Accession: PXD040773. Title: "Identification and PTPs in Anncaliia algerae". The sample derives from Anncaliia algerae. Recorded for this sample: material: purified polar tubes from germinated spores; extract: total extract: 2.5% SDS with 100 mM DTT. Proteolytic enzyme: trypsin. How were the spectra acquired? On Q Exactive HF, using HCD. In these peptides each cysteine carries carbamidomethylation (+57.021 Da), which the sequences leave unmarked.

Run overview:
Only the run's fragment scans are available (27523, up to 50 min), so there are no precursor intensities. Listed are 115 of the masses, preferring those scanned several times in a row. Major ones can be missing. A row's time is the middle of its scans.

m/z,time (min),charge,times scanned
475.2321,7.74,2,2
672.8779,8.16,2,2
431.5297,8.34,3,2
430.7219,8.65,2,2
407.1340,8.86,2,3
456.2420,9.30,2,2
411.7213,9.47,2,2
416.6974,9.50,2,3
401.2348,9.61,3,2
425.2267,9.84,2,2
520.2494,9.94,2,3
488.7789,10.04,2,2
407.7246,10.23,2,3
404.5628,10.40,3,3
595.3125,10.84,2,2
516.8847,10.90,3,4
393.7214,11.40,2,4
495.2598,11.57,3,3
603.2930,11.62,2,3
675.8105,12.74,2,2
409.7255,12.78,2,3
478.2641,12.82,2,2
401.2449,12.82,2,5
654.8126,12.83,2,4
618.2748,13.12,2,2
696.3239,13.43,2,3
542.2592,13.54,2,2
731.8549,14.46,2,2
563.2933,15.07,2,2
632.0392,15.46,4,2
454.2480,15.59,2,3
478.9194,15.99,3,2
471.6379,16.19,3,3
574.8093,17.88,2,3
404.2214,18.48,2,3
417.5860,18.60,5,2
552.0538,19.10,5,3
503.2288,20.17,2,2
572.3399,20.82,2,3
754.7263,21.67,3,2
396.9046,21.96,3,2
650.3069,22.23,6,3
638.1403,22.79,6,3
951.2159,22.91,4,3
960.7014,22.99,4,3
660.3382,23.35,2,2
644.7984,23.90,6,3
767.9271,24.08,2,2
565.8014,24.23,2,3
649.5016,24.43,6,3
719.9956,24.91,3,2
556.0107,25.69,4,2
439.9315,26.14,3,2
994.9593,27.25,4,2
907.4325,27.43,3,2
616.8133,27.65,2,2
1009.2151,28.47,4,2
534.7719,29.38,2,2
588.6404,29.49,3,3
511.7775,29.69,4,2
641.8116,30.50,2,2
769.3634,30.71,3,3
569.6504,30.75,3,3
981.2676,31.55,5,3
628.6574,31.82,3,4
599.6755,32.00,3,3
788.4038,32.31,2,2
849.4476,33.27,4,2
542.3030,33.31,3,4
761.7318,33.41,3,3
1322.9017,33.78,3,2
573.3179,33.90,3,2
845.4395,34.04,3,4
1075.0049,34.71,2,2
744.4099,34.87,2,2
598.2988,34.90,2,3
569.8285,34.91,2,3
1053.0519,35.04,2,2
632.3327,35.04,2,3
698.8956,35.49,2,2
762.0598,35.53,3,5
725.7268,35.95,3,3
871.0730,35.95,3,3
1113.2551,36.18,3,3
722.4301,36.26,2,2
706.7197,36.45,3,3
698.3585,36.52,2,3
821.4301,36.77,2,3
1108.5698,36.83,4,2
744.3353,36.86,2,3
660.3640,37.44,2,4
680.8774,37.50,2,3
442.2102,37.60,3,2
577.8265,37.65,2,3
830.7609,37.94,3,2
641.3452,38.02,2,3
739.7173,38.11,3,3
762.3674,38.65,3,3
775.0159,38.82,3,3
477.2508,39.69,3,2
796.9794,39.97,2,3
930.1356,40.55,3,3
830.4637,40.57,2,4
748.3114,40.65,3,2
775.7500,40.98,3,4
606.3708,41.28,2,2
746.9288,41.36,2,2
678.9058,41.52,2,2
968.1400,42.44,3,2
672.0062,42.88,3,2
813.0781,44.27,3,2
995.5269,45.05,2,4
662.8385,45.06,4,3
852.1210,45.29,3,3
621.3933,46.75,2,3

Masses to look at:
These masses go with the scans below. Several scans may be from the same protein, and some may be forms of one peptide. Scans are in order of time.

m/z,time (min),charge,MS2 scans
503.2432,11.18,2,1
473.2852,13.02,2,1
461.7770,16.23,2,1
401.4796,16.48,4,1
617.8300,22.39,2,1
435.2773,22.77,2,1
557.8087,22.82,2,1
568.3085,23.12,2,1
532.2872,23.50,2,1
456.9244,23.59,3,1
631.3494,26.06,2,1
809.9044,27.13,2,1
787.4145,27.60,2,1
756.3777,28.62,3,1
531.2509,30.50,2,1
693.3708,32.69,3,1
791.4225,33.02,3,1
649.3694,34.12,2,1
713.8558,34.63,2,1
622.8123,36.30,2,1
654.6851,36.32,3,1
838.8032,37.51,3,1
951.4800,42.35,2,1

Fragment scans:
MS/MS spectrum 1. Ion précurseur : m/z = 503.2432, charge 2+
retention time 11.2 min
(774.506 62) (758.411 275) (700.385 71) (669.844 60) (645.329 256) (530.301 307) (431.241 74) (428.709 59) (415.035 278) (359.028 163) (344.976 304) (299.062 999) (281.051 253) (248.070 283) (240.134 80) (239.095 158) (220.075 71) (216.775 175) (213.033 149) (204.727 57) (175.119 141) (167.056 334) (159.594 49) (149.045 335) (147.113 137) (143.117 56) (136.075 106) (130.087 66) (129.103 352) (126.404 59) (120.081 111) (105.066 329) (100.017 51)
Explained peaks: y1 at 175.119, y3 at 431.241, y4 at 530.301, y5 at 645.329, y6 at 758.411, b2 at 248.070, a2 at 220.075
Sequence: SCLDVQQR (confidence 0.99)
From: Farnesyl pyrophosphate synthase (H312_00974, A0A059F382)

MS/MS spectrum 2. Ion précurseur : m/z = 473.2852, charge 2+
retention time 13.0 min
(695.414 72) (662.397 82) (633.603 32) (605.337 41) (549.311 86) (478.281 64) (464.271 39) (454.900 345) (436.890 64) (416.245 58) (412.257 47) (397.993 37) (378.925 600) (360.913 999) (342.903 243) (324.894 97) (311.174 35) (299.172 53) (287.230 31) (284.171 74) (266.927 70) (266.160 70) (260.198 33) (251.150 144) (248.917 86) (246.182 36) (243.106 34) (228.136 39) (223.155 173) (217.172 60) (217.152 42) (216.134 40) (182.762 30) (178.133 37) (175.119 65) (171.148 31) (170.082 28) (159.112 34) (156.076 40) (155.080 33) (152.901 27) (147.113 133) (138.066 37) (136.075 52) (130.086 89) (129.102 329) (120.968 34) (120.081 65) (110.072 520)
Explained peaks: y1 at 147.113, y2 at 284.171, y6 at 695.414, b2 at 251.150, b4 at 478.281, b5 at 549.311, b6 at 662.397, y1-18 at 129.102, y1-17 at 130.086, b5-18^2 at 266.160, a2 at 223.155, prec-18^2 at 464.271, internal-NLA at 299.172, internal-INLA at 412.257, Imm-H at 110.072
Sequence: HINLAIHK (confidence 0.95)
From: Histone H2A (H312_02528, A0A059EZ12)

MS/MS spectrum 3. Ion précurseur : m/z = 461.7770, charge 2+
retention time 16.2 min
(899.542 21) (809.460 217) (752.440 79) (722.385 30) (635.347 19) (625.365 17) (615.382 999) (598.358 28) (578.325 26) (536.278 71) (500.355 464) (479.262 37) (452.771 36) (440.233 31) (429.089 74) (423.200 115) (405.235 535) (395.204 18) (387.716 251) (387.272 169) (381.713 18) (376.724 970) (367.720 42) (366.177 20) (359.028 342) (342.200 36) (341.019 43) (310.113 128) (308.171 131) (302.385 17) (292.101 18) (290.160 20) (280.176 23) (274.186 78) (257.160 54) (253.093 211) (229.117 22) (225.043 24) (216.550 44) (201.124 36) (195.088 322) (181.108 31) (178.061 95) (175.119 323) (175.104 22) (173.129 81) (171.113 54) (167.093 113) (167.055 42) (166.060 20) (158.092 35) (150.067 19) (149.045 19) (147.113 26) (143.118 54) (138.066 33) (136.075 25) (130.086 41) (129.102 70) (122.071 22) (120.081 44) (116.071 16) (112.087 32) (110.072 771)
Explained peaks: y1 at 175.119, y2 at 274.186, y3 at 387.272, y4 at 500.355, y5 at 615.382, y6 at 752.440, y6^2 at 376.724, y7 at 809.460, y7^2 at 405.235, b2 at 171.113, b3 at 308.171, b4 at 423.200, b5 at 536.278, y1-17 at 158.092, y2-17 at 257.160, y5-17 at 598.358, y6-18^2 at 367.720, b3-18 at 290.160, a2 at 143.118, a3 at 280.176, a4 at 395.204, prec-18^2 at 452.771, internal-GH-28 at 167.093, internal-GH at 195.088, internal-DI-28 at 201.124, internal-DI at 229.117, internal-HD at 253.093, internal-GHD at 310.113, internal-DIL at 342.200, internal-HDI at 366.177, internal-HDIL at 479.262, Imm-H at 110.072, Imm-R-17 at 112.087
Sequence: IGHDILVR (confidence 0.99)
From: Histone H2A (H312_02528, A0A059EZ12)

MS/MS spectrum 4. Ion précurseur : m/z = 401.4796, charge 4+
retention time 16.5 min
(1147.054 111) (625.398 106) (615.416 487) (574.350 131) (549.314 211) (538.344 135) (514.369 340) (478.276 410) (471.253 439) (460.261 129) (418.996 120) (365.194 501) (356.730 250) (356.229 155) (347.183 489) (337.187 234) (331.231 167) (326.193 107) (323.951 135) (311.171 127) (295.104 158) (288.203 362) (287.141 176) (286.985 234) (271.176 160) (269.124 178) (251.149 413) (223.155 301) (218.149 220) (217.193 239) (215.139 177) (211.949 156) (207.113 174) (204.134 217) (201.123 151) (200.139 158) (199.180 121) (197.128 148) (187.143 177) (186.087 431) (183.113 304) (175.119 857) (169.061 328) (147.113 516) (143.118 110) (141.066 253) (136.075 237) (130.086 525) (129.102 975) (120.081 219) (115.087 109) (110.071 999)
Against scan 2, the neutral mass is about 657.33 Da heavier. Shared peaks include scan 2's b2, b4, b5 and y1.
Explained peaks: y1 at 147.113, y2 at 218.149, y3 at 331.231, y8^2 at 471.253, b2 at 251.149, b3 at 365.194, b4 at 478.276, b5 at 549.314, y1-18 at 129.102, y1-17 at 130.086, y2-18 at 200.139, y2-17 at 201.123, b3-18 at 347.183, b4-18 at 460.261, a2 at 223.155, Imm-H at 110.071
Sequence: HINLAIHKDTELAK (confidence 0.99)
From: Histone H2A (H312_02528, A0A059EZ12)

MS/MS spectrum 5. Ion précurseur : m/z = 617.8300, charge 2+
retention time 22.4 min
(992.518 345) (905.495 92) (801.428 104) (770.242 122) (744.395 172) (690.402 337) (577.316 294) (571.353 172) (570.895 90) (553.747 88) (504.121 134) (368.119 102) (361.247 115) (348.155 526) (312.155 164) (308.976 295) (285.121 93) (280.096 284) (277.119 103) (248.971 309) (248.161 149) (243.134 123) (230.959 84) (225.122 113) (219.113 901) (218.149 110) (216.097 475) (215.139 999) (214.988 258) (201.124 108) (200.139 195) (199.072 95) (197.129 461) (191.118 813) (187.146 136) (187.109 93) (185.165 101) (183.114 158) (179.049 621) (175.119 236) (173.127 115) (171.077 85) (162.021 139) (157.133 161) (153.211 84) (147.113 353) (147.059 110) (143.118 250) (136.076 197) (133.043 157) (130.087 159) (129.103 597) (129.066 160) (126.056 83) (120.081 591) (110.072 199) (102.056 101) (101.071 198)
Explained peaks: y1 at 147.113, y2 at 248.161, y3 at 361.247, y5 at 577.316, y6 at 690.402, y8 at 905.495, y9 at 992.518, b2 at 243.134, y1-18 at 129.103, y1-17 at 130.087, y7-17 at 801.428, b2-18 at 225.122, b3-18 at 312.155, a1 at 102.056, a2 at 215.139, Imm-Q at 101.071
Sequence: EISSQLSEITK (confidence 0.99)
From: Uncharacterized protein (H312_03032, A0A059EXF8)

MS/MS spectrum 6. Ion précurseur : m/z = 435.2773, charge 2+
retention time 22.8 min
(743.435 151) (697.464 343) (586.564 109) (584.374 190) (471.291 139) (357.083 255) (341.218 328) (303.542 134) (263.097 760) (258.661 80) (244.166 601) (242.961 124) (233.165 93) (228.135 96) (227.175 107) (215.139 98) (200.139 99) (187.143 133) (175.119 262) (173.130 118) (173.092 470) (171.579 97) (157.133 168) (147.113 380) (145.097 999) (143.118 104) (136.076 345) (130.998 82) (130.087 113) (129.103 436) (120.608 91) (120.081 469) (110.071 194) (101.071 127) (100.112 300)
Explained peaks: y1 at 147.113, y2 at 244.166, y4 at 471.291, y5 at 584.374, y6 at 697.464, b2 at 173.092, y1-18 at 129.103, y1-17 at 130.087, a2 at 145.097, internal-LIN at 341.218
Sequence: TALINLPK (confidence 0.99)
From: Uncharacterized protein (H312_03032, A0A059EXF8)

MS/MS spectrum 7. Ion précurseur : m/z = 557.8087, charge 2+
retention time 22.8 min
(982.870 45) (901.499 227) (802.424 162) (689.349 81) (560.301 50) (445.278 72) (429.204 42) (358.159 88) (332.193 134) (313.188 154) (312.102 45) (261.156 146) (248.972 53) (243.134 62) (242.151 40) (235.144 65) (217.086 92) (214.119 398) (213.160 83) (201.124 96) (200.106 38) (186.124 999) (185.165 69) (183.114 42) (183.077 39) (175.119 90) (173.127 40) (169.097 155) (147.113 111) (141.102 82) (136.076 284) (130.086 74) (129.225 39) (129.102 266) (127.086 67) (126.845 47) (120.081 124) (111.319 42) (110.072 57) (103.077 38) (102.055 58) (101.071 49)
Explained peaks: y1 at 147.113, y2 at 261.156, y3 at 332.193, y4 at 445.278, y5 at 560.301, y6 at 689.349, y7 at 802.424, y8 at 901.499, b2 at 214.119, b3 at 313.188, y1-18 at 129.102, y1-17 at 130.086, a2 at 186.124, internal-VL-28 at 185.165, internal-VL at 213.160, internal-LE at 243.134, internal-LED at 358.159, Imm-E at 102.055
Sequence: NVVLEDIANK (confidence 0.99)
From: 26S proteasome regulatory subunit 8 homolog (H312_01335, A0A059F2B6)

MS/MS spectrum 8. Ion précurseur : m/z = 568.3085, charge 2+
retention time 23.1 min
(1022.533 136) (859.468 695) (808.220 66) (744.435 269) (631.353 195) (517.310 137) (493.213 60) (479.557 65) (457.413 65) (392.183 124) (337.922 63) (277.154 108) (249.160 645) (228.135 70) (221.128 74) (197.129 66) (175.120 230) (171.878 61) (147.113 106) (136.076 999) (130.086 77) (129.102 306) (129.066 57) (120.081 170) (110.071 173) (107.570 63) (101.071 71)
Explained peaks: y1 at 175.120, y4 at 517.310, y5 at 631.353, y6 at 744.435, y7 at 859.468, y8 at 1022.533, b2 at 277.154, b3 at 392.183, a2 at 249.160, internal-LN at 228.135, Imm-Q at 101.071, Imm-Y at 136.076
Sequence: LYDLNTQIR (confidence 0.99)
From: 26S proteasome regulatory subunit 8 homolog (H312_01335, A0A059F2B6)

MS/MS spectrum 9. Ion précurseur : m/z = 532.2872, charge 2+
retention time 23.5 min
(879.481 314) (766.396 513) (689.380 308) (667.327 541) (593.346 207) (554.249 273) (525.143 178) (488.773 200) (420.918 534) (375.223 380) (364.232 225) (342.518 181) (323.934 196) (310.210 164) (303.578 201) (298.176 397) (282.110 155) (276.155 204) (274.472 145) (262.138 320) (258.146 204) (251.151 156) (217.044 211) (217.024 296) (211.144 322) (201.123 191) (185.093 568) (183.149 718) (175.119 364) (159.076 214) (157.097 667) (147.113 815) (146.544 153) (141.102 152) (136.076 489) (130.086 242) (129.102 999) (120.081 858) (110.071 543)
Explained peaks: y1 at 147.113, y2 at 276.155, y4 at 554.249, y5 at 667.327, y6 at 766.396, y7 at 879.481, y8^2 at 488.773, b2 at 185.093, b3 at 298.176, y1-18 at 129.102, y1-17 at 130.086, y2-18 at 258.146, a2 at 157.097, internal-PLV at 310.210, Imm-Y at 136.076
Sequence: SPLVLDYEK (confidence 0.99)
From: Uncharacterized protein (H312_03032, A0A059EXF8)

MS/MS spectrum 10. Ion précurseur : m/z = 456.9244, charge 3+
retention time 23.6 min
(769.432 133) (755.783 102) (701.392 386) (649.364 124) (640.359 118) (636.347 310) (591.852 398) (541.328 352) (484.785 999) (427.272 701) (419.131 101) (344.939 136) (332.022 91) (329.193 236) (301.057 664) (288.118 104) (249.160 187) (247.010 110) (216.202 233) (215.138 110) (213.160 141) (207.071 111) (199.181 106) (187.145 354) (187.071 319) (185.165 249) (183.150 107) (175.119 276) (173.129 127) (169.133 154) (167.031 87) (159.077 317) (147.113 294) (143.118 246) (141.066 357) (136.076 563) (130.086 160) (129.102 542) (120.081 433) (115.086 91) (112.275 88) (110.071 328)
Explained peaks: y1 at 175.119, y3 at 329.193, y8^2 at 427.272, y9^2 at 484.785, y10^2 at 541.328, y11^2 at 591.852, y12^2 at 649.364, b2 at 187.071, b3 at 288.118, y12-18^2 at 640.359, a2 at 159.077
Sequence: ADTIDAALLRPGR (confidence 0.99)
From: 26S proteasome regulatory subunit 6B homolog (H312_00368, A0A059F544)

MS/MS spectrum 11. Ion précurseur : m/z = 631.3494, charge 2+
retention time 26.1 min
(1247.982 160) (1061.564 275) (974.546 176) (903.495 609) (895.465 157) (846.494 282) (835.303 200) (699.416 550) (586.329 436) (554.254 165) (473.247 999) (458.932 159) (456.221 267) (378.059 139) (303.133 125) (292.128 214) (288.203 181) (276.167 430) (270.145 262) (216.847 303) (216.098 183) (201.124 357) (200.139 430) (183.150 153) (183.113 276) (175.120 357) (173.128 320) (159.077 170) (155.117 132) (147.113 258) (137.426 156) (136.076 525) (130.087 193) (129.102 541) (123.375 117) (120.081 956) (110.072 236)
Explained peaks: y1 at 175.120, y4 at 473.247, y5 at 586.329, y6 at 699.416, y7 at 846.494, y8 at 903.495, y9 at 974.546, y10 at 1061.564, b2 at 201.124, y4-17 at 456.221, b2-18 at 183.113, b3-18 at 270.145, a2 at 173.128, internal-SA at 159.077, internal-SAG at 216.098, internal-SSAG at 303.133, Imm-F at 120.081
Sequence: LSSAGFIIPNSR (confidence 0.99)
From: Uncharacterized protein (H312_03032, A0A059EXF8)

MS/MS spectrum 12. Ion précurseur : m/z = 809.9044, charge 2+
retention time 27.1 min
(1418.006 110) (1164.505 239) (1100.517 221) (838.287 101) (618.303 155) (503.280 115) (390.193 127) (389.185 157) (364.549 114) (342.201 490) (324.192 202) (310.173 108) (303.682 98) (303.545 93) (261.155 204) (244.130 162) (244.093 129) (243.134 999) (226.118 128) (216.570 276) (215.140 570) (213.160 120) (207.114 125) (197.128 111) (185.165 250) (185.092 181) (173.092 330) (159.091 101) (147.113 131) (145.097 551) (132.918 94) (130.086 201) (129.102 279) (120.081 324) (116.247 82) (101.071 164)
Explained peaks: y1 at 147.113, y2 at 261.155, y3 at 390.193, y4 at 503.280, y5 at 618.303, y11 at 1164.505, b2 at 243.134, b3 at 342.201, y1-18 at 129.102, y1-17 at 130.086, y2-17 at 244.130, y11-64 at 1100.517, b3-18 at 324.192, a2 at 215.140, internal-IV-28 at 185.165, internal-IV at 213.160, internal-EN at 244.093, internal-IGAM[Oxidation] at 389.185
Sequence: EIVIGAM[Oxidation]EAADLENK (confidence 0.99)
From: Histone H2A (H312_02528, A0A059EZ12)

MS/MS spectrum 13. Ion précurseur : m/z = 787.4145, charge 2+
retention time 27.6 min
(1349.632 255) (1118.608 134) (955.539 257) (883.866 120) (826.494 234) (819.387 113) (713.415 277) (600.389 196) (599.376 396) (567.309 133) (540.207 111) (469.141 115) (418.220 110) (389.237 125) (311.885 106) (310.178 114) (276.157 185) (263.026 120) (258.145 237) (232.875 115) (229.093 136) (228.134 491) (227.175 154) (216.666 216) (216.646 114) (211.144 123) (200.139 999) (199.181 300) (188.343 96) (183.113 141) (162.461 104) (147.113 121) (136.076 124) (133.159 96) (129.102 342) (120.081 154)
Explained peaks: y1 at 147.113, y2 at 276.157, y3 at 389.237, y5 at 599.376, y6 at 713.415, y7 at 826.494, y8 at 955.539, y9 at 1118.608, b2 at 228.134, y1-18 at 129.102, y2-18 at 258.145, a2 at 200.139, internal-II-28 at 199.181, internal-PI at 211.144, internal-II at 227.175, internal-NN at 229.093, Imm-Y at 136.076
Sequence: NLNNYEINPIIEK (confidence 0.99)
From: Farnesyl pyrophosphate synthase (H312_00974, A0A059F382)

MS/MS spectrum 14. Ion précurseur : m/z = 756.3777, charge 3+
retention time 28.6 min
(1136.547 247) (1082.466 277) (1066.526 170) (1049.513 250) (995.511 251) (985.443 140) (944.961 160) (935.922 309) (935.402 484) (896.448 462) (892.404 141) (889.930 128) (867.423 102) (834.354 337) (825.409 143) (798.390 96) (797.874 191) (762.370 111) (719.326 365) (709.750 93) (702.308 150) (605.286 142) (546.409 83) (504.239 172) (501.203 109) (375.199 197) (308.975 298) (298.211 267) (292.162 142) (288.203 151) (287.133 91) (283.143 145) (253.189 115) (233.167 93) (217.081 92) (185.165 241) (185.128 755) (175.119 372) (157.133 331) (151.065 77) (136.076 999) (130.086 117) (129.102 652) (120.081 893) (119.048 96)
Explained peaks: y1 at 175.119, y2 at 288.203, y8 at 1049.513, y9 at 1136.547, y14^2 at 892.404, y15^2 at 935.922, y16^2 at 985.443, b2 at 185.128, b3 at 298.211, a2 at 157.133, internal-SE at 217.081, Imm-F at 120.081, Imm-Y at 136.076
Sequence: IALVSEQENFSPEKYDEIR (confidence 0.90)
From: Uncharacterized protein (H312_03032, A0A059EXF8)
Likely co-fragmented peptide: YKTEAENNNKPSFALAYFTDNTEAER (4+), giving b2 at 292.162, y3 at 375.199, y4 at 504.239, y5 at 605.286, y6 at 719.326, y7 at 834.354, y8 at 935.402, y9 at 1082.466

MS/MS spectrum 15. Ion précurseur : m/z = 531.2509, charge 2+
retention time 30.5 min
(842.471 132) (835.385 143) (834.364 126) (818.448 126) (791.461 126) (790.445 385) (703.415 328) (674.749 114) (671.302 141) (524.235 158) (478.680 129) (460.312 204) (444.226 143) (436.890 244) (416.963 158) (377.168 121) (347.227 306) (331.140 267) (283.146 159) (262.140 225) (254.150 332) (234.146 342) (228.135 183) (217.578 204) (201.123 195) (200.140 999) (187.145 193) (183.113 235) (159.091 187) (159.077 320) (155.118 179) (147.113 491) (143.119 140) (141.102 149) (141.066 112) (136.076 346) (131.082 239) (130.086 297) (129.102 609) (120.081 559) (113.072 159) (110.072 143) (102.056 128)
Explained peaks: y1 at 147.113, y2 at 262.140, y3 at 377.168, y4 at 524.235, y5 at 671.302, y6 at 834.364, b2 at 228.135, y1-18 at 129.102, y1-17 at 130.086, a2 at 200.140, Imm-F at 120.081, Imm-Y at 136.076
Sequence: NIYFFDDK (confidence 0.99)
From: Pyrimidine 5'-nucleotidase (H312_01972, A0A059F0I0)

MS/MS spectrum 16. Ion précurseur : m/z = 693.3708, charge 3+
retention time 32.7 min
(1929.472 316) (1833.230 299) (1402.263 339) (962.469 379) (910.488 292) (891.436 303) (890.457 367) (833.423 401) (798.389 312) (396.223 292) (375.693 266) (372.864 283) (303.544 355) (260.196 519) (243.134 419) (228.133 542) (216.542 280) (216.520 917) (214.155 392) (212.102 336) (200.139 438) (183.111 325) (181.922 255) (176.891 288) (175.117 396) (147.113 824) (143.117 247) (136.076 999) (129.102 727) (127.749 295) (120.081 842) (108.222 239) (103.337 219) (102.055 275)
Explained peaks: none made
Sequence: unidentified

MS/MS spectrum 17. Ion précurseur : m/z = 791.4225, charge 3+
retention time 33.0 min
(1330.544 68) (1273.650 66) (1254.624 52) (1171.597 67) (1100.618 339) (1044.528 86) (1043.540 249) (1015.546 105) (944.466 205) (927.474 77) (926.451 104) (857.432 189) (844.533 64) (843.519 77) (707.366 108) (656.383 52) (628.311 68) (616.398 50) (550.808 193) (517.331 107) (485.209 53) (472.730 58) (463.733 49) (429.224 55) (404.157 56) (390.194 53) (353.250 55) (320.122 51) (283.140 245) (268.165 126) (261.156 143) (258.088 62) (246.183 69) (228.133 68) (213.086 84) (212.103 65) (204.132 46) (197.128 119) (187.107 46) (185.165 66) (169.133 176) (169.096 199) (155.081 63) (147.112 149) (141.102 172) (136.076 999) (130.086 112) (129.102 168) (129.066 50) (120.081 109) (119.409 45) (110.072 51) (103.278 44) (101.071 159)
Explained peaks: y1 at 147.112, y2 at 246.183, y5 at 517.331, y6 at 616.398, y8 at 843.519, y10 at 1100.618, y10^2 at 550.808, b7 at 857.432, b7^2 at 429.224, b8 at 944.466, b8^2 at 472.730, b9 at 1043.540, b10 at 1171.597, y1-18 at 129.102, y1-17 at 130.086, b2-18 at 197.128, b8-18 at 926.451, b8-18^2 at 463.733, b11-18 at 1254.624, b11-17^2 at 628.311, a9 at 1015.546, Imm-Q at 101.071
Sequence: TLREEIDSVQTPCLNVGTIVK (confidence 0.99)
From: 26S proteasome regulatory subunit 8 homolog (H312_01335, A0A059F2B6)

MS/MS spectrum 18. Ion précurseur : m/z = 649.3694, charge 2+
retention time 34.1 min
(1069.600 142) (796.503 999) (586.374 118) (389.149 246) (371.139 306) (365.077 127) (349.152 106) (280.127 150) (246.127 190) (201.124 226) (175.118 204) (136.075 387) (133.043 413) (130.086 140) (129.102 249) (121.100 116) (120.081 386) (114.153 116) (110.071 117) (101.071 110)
Explained peaks: y1 at 175.118, y5 at 586.374, y7 at 796.503, b3 at 389.149, b3-18 at 371.139, a2 at 201.124, Imm-Q at 101.071, Imm-C(cam) at 133.043
Sequence: EVCIPLALVQR (confidence 0.99)
From: Uncharacterized protein (H312_03032, A0A059EXF8)

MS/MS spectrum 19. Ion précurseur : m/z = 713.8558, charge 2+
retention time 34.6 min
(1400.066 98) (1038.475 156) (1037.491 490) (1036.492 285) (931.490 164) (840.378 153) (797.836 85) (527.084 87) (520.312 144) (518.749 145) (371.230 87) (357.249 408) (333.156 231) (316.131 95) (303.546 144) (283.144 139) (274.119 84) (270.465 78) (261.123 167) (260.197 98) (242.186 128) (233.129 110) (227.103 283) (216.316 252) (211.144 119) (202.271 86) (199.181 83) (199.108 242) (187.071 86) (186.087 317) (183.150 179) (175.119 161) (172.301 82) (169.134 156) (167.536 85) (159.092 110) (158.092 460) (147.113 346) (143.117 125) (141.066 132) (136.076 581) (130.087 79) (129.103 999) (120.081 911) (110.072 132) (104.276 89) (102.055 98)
Explained peaks: y1 at 147.113, y2 at 260.197, y3 at 357.249, y4 at 520.312, y7 at 931.490, b2 at 186.087, b3 at 333.156, y1-18 at 129.103, y1-17 at 130.087, y2-18 at 242.186, b3-17 at 316.131, a2 at 158.092, Imm-F at 120.081, Imm-Y at 136.076
Sequence: NAFYTFYYPIK (confidence 0.99)
From: Farnesyl pyrophosphate synthase (H312_00974, A0A059F382)

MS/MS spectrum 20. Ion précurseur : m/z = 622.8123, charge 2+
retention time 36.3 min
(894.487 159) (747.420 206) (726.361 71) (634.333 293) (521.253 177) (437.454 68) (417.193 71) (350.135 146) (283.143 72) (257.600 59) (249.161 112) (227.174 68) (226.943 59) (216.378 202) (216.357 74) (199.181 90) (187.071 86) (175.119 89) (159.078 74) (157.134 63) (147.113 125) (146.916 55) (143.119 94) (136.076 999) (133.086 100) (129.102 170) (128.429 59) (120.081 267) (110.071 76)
Explained peaks: y1 at 175.119, y4 at 521.253, y5 at 634.333, y6 at 747.420, y7 at 894.487, b2 at 187.071, b3 at 350.135, y3-17 at 417.193, a2 at 159.078, internal-IL-28 at 199.181, internal-IL at 227.174, Imm-F at 120.081, Imm-Y at 136.076
Sequence: DAYFILSCVR as its M+1 isotope (confidence 0.99)
From: Farnesyl pyrophosphate synthase (H312_00974, A0A059F382)

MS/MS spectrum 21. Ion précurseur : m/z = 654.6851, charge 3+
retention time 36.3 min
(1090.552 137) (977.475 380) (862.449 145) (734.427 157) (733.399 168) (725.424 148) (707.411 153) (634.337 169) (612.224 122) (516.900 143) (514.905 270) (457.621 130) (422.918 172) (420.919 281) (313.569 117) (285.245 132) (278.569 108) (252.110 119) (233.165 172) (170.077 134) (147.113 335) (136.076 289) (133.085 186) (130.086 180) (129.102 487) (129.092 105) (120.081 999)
Explained peaks: y1 at 147.113, y6 at 634.337, y7 at 733.399, y8 at 862.449, y9 at 977.475, y10 at 1090.552, b7 at 725.424, y1-18 at 129.102, y1-17 at 130.086, b7-18 at 707.411, Imm-F at 120.081
Sequence: EKAPSIVFIDEVDSIATK (confidence 0.90)
From: 26S proteasome regulatory subunit 6B homolog (H312_00368, A0A059F544)

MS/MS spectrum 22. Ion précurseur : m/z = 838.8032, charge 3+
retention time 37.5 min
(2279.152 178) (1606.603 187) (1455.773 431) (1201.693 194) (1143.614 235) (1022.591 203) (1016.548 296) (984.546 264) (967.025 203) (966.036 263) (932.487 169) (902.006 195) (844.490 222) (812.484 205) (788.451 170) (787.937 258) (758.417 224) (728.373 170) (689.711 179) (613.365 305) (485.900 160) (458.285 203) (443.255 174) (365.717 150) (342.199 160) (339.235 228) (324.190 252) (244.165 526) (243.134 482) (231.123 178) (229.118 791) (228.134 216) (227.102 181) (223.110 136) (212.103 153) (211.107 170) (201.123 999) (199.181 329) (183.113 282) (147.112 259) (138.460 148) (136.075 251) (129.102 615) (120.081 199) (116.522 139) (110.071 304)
Explained peaks: y1 at 147.112, y2 at 244.165, y4 at 443.255, y6 at 613.365, y13 at 1455.773, y17^2 at 966.036, y18^2 at 1022.591, b2 at 229.118, b3 at 342.199, y1-18 at 129.102, b2-18 at 211.107, b3-18 at 324.190, a2 at 201.123, internal-PE at 227.102, internal-NL at 228.134, internal-IE at 243.134, internal-PIK at 339.235, Imm-H at 110.071, Imm-F at 120.081
Sequence: EVIELPIKHPELFENLGIAQPK (confidence 0.90)
From: 26S proteasome regulatory subunit 8 homolog (H312_01335, A0A059F2B6)

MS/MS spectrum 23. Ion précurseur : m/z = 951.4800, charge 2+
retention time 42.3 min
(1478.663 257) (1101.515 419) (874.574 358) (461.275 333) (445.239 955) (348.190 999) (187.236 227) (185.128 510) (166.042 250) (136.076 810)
Explained peaks: y4 at 445.239, b2 at 185.128, b3 at 348.190, b4 at 461.275, Imm-Y at 136.076
Sequence: ALYIFDIDETLYPSNK (confidence 0.90)
From: Pyrimidine 5'-nucleotidase (H312_01972, A0A059F0I0)

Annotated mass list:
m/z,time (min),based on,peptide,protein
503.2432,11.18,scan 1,SCLDVQQR,Farnesyl pyrophosphate synthase (A0A059F382)
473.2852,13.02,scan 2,HINLAIHK,Histone H2A (A0A059EZ12)
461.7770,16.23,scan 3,IGHDILVR,Histone H2A (A0A059EZ12)
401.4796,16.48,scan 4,HINLAIHKDTELAK,Histone H2A (A0A059EZ12)
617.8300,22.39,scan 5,EISSQLSEITK,Uncharacterized protein (A0A059EXF8)
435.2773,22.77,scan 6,TALINLPK,Uncharacterized protein (A0A059EXF8)
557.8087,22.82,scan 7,NVVLEDIANK,26S proteasome regulatory subunit 8 homolog (A0A059F2B6)
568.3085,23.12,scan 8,LYDLNTQIR,26S proteasome regulatory subunit 8 homolog (A0A059F2B6)
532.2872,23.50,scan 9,SPLVLDYEK,Uncharacterized protein (A0A059EXF8)
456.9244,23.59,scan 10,ADTIDAALLRPGR,26S proteasome regulatory subunit 6B homolog (A0A059F544)
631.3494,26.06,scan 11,LSSAGFIIPNSR,Uncharacterized protein (A0A059EXF8)
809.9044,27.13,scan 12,EIVIGAM[Oxidation]EAADLENK,Histone H2A (A0A059EZ12)
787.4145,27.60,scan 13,NLNNYEINPIIEK,Farnesyl pyrophosphate synthase (A0A059F382)
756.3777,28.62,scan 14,IALVSEQENFSPEKYDEIR,Uncharacterized protein (A0A059EXF8)
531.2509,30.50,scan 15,NIYFFDDK,Pyrimidine 5'-nucleotidase (A0A059F0I0)
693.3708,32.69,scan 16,not assigned,-
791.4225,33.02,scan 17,TLREEIDSVQTPCLNVGTIVK,26S proteasome regulatory subunit 8 homolog (A0A059F2B6)
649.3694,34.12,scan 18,EVCIPLALVQR,Uncharacterized protein (A0A059EXF8)
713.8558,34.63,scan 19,NAFYTFYYPIK,Farnesyl pyrophosphate synthase (A0A059F382)
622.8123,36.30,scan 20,DAYFILSCVR as its M+1 isotope,Farnesyl pyrophosphate synthase (A0A059F382)
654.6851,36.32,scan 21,EKAPSIVFIDEVDSIATK,26S proteasome regulatory subunit 6B homolog (A0A059F544)
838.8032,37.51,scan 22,EVIELPIKHPELFENLGIAQPK,26S proteasome regulatory subunit 8 homolog (A0A059F2B6)
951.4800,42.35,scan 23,ALYIFDIDETLYPSNK,Pyrimidine 5'-nucleotidase (A0A059F0I0)

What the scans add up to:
- Scans 1, 13, 19 and 20: 4 peptides of Farnesyl pyrophosphate synthase (H312_00974, A0A059F382). These scans cover residues 106-115, 173-183, 223-230 and 278-290 of its 300 residues.
- Scans 2, 3, 4 and 12: 4 peptides of Histone H2A (H312_02528, A0A059EZ12). These scans cover residues 62-76 and 83-104 of its 125 residues.
- Scans 5, 6, 9, 11, 14 and 18: 6 peptides of Uncharacterized protein (H312_03032, A0A059EXF8). These scans cover residues 134-144, 205-213, 275-301 and 304-326 of its 391 residues.
- Scans 7, 8, 17 and 22: 4 peptides of 26S proteasome regulatory subunit 8 homolog (H312_01335, A0A059F2B6). These scans cover residues 31-60, 145-166 and 322-331 of its 387 residues.
- Scans 10 and 21: 2 peptides of 26S proteasome regulatory subunit 6B homolog (H312_00368, A0A059F544). These scans cover residues 219-236 and 277-289 of its 381 residues.
- Scans 15 and 23: 2 peptides of Pyrimidine 5'-nucleotidase (H312_01972, A0A059F0I0). These scans cover residues 27-42 and 185-192 of its 227 residues.